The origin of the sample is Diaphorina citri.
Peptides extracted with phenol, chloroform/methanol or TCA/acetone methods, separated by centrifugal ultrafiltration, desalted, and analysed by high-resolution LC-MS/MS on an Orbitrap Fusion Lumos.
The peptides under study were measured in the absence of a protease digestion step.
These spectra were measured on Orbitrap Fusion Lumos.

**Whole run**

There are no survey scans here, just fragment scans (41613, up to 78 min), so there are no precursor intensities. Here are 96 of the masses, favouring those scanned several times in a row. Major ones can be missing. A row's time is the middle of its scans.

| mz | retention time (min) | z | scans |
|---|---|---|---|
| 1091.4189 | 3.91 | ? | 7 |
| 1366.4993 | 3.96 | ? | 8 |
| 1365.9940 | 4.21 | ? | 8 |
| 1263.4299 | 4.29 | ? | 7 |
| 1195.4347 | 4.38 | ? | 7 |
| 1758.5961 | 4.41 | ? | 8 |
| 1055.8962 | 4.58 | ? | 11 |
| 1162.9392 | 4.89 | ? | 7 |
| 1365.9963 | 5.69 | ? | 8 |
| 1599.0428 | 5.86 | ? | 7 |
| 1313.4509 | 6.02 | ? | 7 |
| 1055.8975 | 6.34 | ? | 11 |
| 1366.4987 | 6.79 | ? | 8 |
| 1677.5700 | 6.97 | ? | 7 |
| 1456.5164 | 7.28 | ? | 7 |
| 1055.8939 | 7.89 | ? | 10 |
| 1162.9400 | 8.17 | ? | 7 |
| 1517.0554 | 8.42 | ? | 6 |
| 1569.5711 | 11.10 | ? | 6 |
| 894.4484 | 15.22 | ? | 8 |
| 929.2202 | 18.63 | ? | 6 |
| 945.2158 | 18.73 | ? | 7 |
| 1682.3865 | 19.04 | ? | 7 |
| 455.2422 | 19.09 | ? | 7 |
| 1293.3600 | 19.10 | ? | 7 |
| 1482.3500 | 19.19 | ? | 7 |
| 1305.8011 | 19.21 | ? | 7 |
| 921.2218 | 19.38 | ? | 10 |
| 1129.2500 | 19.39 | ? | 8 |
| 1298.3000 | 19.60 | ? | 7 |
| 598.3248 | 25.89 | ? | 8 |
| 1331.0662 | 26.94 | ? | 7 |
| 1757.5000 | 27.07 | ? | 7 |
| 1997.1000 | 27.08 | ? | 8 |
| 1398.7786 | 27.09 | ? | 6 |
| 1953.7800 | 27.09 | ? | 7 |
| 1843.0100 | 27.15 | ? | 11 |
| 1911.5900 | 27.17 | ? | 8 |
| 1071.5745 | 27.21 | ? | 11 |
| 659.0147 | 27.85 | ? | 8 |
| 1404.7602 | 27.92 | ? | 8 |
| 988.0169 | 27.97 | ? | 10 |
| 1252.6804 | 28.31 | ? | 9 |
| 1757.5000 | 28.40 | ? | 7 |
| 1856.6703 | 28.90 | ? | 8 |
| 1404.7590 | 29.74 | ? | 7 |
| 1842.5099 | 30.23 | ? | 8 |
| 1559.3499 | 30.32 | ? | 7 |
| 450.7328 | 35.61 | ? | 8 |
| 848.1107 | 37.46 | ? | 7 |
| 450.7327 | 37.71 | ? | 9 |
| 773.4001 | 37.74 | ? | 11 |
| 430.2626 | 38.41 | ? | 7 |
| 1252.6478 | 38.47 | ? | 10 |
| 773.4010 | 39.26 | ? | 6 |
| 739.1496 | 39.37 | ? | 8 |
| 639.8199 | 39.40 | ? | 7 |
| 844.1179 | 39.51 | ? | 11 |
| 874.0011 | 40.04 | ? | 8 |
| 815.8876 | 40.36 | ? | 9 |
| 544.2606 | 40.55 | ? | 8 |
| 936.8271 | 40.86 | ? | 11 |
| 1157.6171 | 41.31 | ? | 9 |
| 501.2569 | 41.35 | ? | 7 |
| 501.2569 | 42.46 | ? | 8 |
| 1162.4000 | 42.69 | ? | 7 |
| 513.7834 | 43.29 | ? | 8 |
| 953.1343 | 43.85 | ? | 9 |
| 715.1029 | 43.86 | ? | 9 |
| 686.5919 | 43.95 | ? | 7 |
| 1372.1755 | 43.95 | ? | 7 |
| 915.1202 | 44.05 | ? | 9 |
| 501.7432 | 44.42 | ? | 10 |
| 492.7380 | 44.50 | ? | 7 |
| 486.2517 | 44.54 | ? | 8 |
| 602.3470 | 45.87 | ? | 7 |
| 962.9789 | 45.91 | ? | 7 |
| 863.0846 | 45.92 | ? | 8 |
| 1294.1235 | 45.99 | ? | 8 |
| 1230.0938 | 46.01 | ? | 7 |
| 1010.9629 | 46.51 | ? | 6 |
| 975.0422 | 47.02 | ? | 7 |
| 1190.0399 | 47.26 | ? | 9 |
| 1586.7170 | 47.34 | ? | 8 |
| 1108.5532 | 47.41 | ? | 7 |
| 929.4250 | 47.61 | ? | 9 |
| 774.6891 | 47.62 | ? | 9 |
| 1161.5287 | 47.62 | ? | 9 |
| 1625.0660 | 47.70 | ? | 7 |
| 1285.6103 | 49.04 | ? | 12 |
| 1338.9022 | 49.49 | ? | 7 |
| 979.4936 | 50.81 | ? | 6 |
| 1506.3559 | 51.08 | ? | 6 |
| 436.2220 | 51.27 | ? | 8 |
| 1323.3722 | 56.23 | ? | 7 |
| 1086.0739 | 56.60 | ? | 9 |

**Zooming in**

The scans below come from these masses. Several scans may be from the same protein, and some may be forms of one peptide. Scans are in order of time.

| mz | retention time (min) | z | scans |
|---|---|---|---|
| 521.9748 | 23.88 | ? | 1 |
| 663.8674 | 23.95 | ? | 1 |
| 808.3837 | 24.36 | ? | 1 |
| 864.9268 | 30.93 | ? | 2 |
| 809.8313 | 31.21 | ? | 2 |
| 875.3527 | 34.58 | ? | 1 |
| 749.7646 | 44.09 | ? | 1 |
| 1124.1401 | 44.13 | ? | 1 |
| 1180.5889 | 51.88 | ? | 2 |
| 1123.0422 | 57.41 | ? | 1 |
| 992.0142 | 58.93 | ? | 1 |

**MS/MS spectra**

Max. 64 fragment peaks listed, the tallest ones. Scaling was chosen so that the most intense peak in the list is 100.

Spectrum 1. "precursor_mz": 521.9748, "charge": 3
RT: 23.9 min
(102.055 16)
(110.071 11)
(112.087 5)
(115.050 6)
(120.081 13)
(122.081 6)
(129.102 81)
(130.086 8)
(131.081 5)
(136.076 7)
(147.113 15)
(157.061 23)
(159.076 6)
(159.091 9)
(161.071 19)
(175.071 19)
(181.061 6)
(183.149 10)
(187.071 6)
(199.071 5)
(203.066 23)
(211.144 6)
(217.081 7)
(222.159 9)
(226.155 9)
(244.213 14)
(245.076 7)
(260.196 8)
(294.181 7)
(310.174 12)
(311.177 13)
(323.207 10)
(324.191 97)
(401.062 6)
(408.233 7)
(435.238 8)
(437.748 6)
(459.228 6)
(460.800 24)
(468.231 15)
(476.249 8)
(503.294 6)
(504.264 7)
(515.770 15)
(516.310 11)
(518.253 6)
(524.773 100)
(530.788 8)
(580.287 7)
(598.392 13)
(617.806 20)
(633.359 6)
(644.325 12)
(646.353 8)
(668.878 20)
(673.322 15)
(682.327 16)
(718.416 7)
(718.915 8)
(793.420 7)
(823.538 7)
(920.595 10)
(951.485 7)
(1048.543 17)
Marked peaks: Imm-E (102.055), y1-H2O (129.102), y1-NH3 (130.086), y1 (147.113), b2-NH3 (211.144), y2 (260.196), y9^2 (460.800), y6 (598.392), y12^2 (633.359), b6 (644.325), y13^2 (668.878), y14^2 (718.416), y14^2 M+1 (718.915), y8 (823.538), y9 (920.595)
Peptide candidates:
- KVASEEPPKPAVALK: 99%

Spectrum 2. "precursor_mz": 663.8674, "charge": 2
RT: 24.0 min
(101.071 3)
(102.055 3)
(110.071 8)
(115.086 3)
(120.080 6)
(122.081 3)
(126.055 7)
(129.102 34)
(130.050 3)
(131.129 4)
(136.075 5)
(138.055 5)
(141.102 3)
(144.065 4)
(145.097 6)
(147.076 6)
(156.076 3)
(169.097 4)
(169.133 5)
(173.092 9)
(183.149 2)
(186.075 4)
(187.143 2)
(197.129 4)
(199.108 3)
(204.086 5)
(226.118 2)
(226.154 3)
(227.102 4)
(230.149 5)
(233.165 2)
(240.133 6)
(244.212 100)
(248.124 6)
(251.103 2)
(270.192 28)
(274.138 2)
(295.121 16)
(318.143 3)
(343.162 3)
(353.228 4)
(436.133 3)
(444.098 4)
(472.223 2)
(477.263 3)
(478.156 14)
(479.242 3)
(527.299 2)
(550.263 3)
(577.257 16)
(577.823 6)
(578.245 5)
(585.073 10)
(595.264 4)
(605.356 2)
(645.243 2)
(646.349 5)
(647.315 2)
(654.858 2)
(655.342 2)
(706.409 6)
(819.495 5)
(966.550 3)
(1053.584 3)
Marked peaks: Imm-Q (101.071), Imm-F (120.080), y1-NH3 (130.050), a2 (145.097), y1 (147.076), b2 (173.092), y2 (248.124), b3 (274.138), b4-H2O (343.162), y4 (477.263), y9^2 (527.299), y10^2 (577.823), y5 (605.356), parent-H2O^2 (654.858), parent-NH3^2 (655.342), y6 (706.409), y7 (819.495), y8 (966.550), y9 (1053.584)
Peptide candidates:
- TATSFLTKTKTQ: 99%

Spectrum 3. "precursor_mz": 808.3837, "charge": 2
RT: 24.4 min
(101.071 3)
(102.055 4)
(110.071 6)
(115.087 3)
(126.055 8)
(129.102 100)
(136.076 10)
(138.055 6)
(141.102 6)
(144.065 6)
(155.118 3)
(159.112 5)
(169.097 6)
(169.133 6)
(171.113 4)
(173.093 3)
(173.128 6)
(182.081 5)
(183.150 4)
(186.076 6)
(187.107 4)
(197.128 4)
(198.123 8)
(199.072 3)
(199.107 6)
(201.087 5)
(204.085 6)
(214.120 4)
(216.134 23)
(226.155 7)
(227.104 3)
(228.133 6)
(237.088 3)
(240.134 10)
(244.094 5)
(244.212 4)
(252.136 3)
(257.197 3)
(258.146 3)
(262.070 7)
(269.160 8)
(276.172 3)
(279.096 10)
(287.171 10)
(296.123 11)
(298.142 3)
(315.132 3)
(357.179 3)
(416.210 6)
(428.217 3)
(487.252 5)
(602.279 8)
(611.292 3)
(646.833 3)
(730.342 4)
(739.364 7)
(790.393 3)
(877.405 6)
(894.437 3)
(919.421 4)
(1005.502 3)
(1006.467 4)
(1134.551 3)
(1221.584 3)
Marked peaks: Imm-Q (101.071), Imm-E (102.055), Imm-Y (136.076), y1 (182.081), b2-H2O (198.123), b2-NH3 (199.107), b2 (216.134), b3-H2O (269.160), y2-NH3 (279.096), b3 (287.171), y2 (296.123), int. ADQ (315.132), b4 (416.210), b5 (487.252), b6 (602.279), b11^2 (611.292), b7 (730.342), y6 (739.364), b8 (877.405), b9 (1005.502), b10 (1134.551), b11 (1221.584)
Peptide candidates:
- SKAEADQFKESVNY: 99%

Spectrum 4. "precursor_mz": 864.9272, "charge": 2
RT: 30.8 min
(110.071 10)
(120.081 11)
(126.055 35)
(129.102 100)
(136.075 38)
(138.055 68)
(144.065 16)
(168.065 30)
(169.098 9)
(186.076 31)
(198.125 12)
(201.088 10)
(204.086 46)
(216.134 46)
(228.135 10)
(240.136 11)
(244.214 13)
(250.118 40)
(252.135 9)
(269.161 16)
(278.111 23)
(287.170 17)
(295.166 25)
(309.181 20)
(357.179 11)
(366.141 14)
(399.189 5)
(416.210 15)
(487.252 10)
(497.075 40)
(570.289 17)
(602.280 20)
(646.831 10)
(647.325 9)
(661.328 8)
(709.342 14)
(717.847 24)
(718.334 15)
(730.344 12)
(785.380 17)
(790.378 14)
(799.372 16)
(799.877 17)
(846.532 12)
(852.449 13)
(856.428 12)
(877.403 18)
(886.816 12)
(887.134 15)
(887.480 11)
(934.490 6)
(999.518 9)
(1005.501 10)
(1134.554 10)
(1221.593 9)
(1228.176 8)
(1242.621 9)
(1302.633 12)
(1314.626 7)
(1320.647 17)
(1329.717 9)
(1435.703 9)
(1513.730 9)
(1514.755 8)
Compared with scan 3, this peptide measures about 113.09 Da heavier. Shared peaks include scan 3's b4, b5, b6, b7, b8, b9, b10 and b11. Shifted by that mass: that scan's y1 to 295.166 (y2 here), y6 to 852.449 (y7 here).
Marked peaks: Imm-F (120.081), Imm-Y (136.075), b2-H2O (198.125), b2 (216.134), b3-H2O (269.161), b3 (287.170), y2 (295.166), b4-NH3 (399.189), b4 (416.210), b5 (487.252), b6 (602.280), b13-NH3^2 (709.342), b13^2 (717.847), b7 (730.344), b14-H2O^2 (790.378), b14^2 (799.372), b14^2 M+1 (799.877), y7 (852.449), parent-NH3^2 (856.428), b8 (877.403), y8 (999.518), b9 (1005.501), b10 (1134.554), b11 (1221.593), y10 (1242.621), b12-H2O (1302.633), b12 (1320.647), y13 (1513.730)
Peptide candidates:
- SKAEADQFKESVNYL: 99%

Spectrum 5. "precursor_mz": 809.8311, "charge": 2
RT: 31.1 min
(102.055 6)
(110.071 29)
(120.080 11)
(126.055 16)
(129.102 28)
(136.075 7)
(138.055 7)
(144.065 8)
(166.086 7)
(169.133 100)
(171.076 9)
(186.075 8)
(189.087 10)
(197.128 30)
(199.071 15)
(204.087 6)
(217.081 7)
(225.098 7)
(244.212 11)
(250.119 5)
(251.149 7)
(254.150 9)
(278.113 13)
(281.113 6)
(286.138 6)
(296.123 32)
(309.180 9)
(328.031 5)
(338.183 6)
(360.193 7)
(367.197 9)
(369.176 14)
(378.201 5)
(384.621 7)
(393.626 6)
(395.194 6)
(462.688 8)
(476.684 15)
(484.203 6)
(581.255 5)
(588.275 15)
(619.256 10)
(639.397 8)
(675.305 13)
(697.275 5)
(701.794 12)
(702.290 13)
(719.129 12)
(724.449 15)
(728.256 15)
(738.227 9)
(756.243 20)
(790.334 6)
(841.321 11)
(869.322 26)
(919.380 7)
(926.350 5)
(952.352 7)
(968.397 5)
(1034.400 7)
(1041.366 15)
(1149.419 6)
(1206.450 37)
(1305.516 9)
Marked peaks: a1 (102.055), Imm-H (110.071), Imm-F (120.080), y1 (166.086), a2 (189.087), b2-H2O (199.071), b2 (217.081), int. PVG (254.150), y2 (281.113), a3 (286.138), b3-H2O (296.123), int. SHL (338.183), int. PVGD (369.176), b4-H2O (395.194), int. PVGDD (484.203), y5 (588.275), y6 (675.305), y13^2 (701.794), y13^2 M+1 (702.290), y7 (790.334), y8 (919.380), y9 (1034.400), y10 (1149.419), y11 (1206.450), y12 (1305.516)
Peptide candidates:
- ESPVGDDEDSHLGDF: 99%

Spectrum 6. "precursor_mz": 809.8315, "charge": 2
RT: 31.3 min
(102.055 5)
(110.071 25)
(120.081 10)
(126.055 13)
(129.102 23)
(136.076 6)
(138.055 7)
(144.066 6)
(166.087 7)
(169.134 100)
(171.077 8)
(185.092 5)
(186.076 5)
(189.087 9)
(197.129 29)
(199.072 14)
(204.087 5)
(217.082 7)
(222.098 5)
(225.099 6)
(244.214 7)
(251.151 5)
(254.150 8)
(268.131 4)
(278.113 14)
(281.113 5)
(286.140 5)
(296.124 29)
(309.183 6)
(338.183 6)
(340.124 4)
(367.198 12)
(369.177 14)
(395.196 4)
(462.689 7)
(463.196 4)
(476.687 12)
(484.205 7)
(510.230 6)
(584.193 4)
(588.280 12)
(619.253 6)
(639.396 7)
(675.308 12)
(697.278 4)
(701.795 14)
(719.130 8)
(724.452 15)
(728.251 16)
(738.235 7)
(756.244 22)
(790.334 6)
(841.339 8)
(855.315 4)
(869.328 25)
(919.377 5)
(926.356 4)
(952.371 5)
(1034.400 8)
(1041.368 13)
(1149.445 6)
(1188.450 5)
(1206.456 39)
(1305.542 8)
The same precursor as scan 5 and at about the same time. Shared peaks include that scan's y5, y6, y7, y8, y9, y11, y12 and y13^2.
Marked peaks: a1 (102.055), Imm-H (110.071), Imm-F (120.081), y1 (166.087), a2 (189.087), b2-H2O (199.072), b2 (217.082), int. PVG (254.150), y2 (281.113), a3 (286.140), b3-H2O (296.124), int. SHL (338.183), int. DSH (340.124), int. PVGD (369.177), b4-H2O (395.196), int. PVGDD (484.205), y5 (588.280), y6 (675.308), y13^2 (701.795), y7 (790.334), y8 (919.377), y9 (1034.400), y10 (1149.445), y11-H2O (1188.450), y11 (1206.456), y12 (1305.542)
Peptide candidates:
- ESPVGDDEDSHLGDF: 99%

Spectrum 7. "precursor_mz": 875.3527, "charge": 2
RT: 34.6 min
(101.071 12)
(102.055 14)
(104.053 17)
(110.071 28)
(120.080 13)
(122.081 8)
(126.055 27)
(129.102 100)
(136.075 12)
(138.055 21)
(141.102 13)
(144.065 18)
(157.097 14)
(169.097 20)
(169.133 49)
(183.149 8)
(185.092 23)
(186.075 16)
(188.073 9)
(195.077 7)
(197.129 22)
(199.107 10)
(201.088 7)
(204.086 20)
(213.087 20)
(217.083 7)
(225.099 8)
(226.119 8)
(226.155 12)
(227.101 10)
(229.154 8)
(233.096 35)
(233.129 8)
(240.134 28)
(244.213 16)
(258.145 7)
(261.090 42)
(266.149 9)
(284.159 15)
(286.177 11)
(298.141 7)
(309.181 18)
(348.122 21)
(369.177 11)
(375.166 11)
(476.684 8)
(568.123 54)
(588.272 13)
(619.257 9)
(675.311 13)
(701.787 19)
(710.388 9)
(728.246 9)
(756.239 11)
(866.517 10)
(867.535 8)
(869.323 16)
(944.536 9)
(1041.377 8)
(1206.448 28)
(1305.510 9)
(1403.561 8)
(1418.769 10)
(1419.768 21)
Against scan 6, the neutral mass is about 131.04 Da heavier. Shared peaks include that scan's y5, y6, y11 and y13^2. Shifted by that mass: that scan's b2 to 348.122 (b3 here).
Marked peaks: Imm-E (102.055), Imm-M (104.053), Imm-H (110.071), Imm-F (120.080), a2 (233.096), b2 (261.090), int. SPV-H2O (266.149), int. SPV (284.159), b3 (348.122), int. PVGD (369.177), y5 (588.272), y6 (675.311), y13^2 (701.787), y11 (1206.448), y12 (1305.510)
Peptide candidates:
- MESPVGDDEDSHLGDF: 90%

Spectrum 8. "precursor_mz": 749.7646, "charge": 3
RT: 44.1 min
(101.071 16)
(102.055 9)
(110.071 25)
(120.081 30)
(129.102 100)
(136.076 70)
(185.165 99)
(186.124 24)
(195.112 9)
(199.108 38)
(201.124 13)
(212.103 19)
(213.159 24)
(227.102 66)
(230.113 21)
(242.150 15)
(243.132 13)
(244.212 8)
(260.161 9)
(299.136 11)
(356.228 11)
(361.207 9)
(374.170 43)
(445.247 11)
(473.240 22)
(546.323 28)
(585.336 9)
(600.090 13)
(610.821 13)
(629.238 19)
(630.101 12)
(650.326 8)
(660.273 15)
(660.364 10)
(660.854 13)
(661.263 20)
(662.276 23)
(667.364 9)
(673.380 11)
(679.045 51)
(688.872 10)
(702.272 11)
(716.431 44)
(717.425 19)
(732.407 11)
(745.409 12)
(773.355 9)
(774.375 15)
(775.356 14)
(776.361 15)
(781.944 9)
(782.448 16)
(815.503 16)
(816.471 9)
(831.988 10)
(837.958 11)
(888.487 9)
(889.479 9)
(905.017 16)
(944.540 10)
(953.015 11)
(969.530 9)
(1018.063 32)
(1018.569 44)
Marked peaks: Imm-Q (101.071), Imm-E (102.055), Imm-F (120.081), a2 (185.165), b2 (213.159), y2-H2O (242.150), y2-NH3 (243.132), y2 (260.161), int. GLGK (356.228), y3 (361.207), int. PEF (374.170), int. PEFV (473.240), y5 (546.323), y18^3 (679.045), y7 (716.431), y14^2 (781.944), y14^2 M+1 (782.448), y8 (815.503), y16^2 (905.017), y9 (944.540), y17^2 (969.530), y18^2 (1018.063), y18^2 M+1 (1018.569)
Peptide candidates:
- VLPEFVKKSFQEVGLGKTQL: 99%

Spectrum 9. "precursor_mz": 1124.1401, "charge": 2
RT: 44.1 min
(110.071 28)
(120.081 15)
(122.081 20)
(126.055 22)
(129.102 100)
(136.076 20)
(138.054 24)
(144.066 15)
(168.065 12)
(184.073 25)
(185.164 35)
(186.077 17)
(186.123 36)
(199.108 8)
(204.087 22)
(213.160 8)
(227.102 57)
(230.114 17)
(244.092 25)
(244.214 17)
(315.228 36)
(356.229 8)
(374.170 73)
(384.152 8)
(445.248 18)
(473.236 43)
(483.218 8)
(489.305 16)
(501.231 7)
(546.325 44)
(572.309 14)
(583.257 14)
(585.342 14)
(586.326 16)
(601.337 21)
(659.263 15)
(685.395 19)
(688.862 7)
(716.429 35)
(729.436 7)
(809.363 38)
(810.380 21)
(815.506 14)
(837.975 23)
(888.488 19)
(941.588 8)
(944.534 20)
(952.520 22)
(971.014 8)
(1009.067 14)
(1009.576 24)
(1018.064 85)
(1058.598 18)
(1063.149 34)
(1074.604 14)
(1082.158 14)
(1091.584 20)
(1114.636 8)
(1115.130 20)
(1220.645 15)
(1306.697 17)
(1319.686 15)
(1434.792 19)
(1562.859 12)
Same neutral mass as scan 8, in a different charge state and at about the same time. The peaks in common include scan 8's b2, y5, y7, y8, y9 and y18^2.
Marked peaks: Imm-F (120.081), a2 (185.164), b2 (213.160), int. GLGK (356.229), int. PEF (374.170), y4 (489.305), y5 (546.325), b5 (586.326), y11-H2O^2 (601.337), b6 (685.395), y7 (716.429), y8 (815.506), b8 (941.588), y9 (944.534), y18-H2O^2 (1009.067), y18-H2O^2 M+1 (1009.576), y18^2 (1018.064), b19^2 (1058.598), y19^2 (1074.604), parent-H2O^2 (1115.130), y12 (1306.697), y13 (1434.792)
Peptide candidates:
- VLPEFVKKSFQEVGLGKTQL: 99%

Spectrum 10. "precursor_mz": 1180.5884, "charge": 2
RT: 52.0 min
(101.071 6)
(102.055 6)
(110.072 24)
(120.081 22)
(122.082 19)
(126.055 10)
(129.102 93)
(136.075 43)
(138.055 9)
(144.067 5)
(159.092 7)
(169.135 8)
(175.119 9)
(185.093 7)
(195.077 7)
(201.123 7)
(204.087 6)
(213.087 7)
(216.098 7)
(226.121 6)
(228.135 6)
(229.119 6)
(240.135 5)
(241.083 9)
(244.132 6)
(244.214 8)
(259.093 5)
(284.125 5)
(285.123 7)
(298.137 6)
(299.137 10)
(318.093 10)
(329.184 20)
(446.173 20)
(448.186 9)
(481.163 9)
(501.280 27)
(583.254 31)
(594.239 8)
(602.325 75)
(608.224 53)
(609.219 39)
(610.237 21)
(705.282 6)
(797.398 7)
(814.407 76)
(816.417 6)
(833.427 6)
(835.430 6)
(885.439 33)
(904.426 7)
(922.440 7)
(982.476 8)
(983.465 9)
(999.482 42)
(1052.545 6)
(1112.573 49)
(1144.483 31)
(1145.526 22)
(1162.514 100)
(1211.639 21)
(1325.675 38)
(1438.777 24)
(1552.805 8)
Marked peaks: Imm-Q (101.071), Imm-Y (136.075), int. APD (284.125), int. SDD (318.093), int. LSQ (329.184), b4 (481.163), y5 (501.280), b5 (594.239), y6 (602.325), y8 (814.407), y9 (885.439), y10-NH3 (982.476), y10 (999.482), y11 (1112.573), y12 (1211.639), y13 (1325.675), y14 (1438.777)
Peptide candidates:
- YSDDLSQLLNVLNAPDTPTGRA: 99%

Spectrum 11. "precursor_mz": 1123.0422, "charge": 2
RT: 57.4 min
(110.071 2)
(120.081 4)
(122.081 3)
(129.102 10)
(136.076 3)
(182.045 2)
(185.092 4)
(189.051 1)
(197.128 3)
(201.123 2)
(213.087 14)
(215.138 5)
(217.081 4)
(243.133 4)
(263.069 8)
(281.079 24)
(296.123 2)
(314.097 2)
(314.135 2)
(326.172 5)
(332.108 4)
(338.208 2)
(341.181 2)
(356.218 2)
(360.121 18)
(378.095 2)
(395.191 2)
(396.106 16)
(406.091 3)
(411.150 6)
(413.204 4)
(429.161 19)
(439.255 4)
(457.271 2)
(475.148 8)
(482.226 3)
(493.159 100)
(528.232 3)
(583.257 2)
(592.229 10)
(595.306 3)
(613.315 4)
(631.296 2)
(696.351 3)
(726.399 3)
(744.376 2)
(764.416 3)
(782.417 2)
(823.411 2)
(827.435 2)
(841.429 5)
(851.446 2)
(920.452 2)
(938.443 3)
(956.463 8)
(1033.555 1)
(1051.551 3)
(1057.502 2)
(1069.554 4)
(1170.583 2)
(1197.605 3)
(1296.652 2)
Marked peaks: int. PD-CO (185.092), int. VP (197.128), int. LS (201.123), int. PD (213.087), a2 (215.138), y2-CH4SO (217.081), b2 (243.133), y2-H2O (263.069), y2 (281.079), int. TPD-H2O (296.123), int. TPD (314.135), int. PDL (326.172), y3-CH4SO (332.108), b3-H2O (338.208), b3 (356.218), int. PDM(+15.99) (360.121), y3-H2O (378.095), y3 (396.106), int. PDLS (413.204), y4-CH4SO (429.161), b4-H2O (439.255), b4 (457.271), y4-H2O (475.148), y4 (493.159), y5-CH4SO (528.232), y5 (592.229), int. PDLSSL (613.315), b7-H2O (764.416), b7 (782.417), b8-H2O (851.446), b10-H2O (1051.551)
Peptide candidates:
- ELLTPDLSSLLDDIQVPDM(+15.99)D: 90%

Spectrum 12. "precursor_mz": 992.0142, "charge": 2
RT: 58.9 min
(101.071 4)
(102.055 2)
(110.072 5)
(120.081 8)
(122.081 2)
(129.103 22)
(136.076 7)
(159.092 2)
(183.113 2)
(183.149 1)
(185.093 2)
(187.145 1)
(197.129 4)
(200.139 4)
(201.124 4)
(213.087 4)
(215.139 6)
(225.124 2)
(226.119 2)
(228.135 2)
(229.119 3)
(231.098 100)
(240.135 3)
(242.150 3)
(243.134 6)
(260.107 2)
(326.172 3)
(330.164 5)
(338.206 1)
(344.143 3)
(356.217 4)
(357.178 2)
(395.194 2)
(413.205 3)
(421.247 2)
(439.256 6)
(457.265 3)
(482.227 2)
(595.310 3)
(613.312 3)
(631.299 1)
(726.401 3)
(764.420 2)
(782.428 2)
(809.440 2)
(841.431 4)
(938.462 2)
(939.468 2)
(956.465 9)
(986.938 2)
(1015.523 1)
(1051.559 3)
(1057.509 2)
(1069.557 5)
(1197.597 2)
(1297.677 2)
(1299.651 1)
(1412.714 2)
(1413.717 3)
Against scan 11, this peptide measures about 262.06 Da lighter. The peaks in common include that scan's b2, b3, b4 and b7. Shifted by that mass: scan 11's y4 to 231.098 (y2 here), y5 to 330.164 (y3 here).
Marked peaks: Imm-Q (101.071), a1 (102.055), int. LS-H2O (183.113), int. VP (197.129), int. QV-CO (200.139), int. LS (201.124), y2-H2O (213.087), a2 (215.139), b2-H2O (225.124), int. QV (228.135), int. DL (229.119), y2 (231.098), int. IQ (242.150), b2 (243.134), int. PDL (326.172), y3 (330.164), b3-H2O (338.206), int. LDD (344.143), b3 (356.217), int. DIQ (357.178), int. PDLS (413.205), b4-H2O (439.256), b4 (457.265), b7-H2O (764.420), b7 (782.428), b10-H2O (1051.559), b12 (1297.677), b13 (1412.714), b13 M+1 (1413.717)
Peptide candidates:
- ELLTPDLSSLLDDIQVPD: 99%

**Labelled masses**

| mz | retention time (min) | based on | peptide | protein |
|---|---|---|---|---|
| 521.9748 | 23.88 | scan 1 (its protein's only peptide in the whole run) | KVASEEPPKPAVALK | MICOS complex subunit (A0A1S3CV66) (rests on one peptide) |
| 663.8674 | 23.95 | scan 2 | TATSFLTKTKTQ | Uncharacterized protein LOC103517373 isoform X1 (A0A1S3DF03) |
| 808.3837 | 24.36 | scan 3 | SKAEADQFKESVNY | Uncharacterized protein LOC103517373 isoform X1 (A0A1S3DF03) |
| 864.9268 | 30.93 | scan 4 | SKAEADQFKESVNYL | Uncharacterized protein LOC103517373 isoform X1 (A0A1S3DF03) |
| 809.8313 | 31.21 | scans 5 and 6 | ESPVGDDEDSHLGDF | Uncharacterized protein LOC103515598 (A0A1S4EJ95) |
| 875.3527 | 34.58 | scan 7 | MESPVGDDEDSHLGDF | Uncharacterized protein LOC103515598 (A0A1S4EJ95) |
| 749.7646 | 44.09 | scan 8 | VLPEFVKKSFQEVGLGKTQL | Uncharacterized protein LOC103517373 isoform X1 (A0A1S3DF03) |
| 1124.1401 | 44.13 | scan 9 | VLPEFVKKSFQEVGLGKTQL | Uncharacterized protein LOC103517373 isoform X1 (A0A1S3DF03) |
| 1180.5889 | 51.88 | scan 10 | YSDDLSQLLNVLNAPDTPTGRA | LOW QUALITY PROTEIN: tachykinins (A0A3Q0JJI7) |
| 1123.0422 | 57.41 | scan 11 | ELLTPDLSSLLDDIQVPDM(+15.99)D | LOW QUALITY PROTEIN: tachykinins (A0A3Q0JJI7) |
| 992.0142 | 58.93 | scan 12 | ELLTPDLSSLLDDIQVPD | LOW QUALITY PROTEIN: tachykinins (A0A3Q0JJI7) |

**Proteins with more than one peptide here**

- Scans 2, 3, 4, 8 and 9: 4 peptides of Uncharacterized protein LOC103517373 isoform X1 (LOC103517373, A0A1S3DF03). These scans cover residues 13-24, 66-80 and 89-108 of its 172 residues.
- Scans 5, 6 and 7: 2 peptides of Uncharacterized protein LOC103515598 (LOC103515598, A0A1S4EJ95). These scans cover residues 191-206 of its 266 residues.
- Scans 10, 11 and 12: 3 peptides of LOW QUALITY PROTEIN: tachykinins (LOC113472958, A0A3Q0JJI7). These scans cover residues 92-111 and 153-174 of its 199 residues.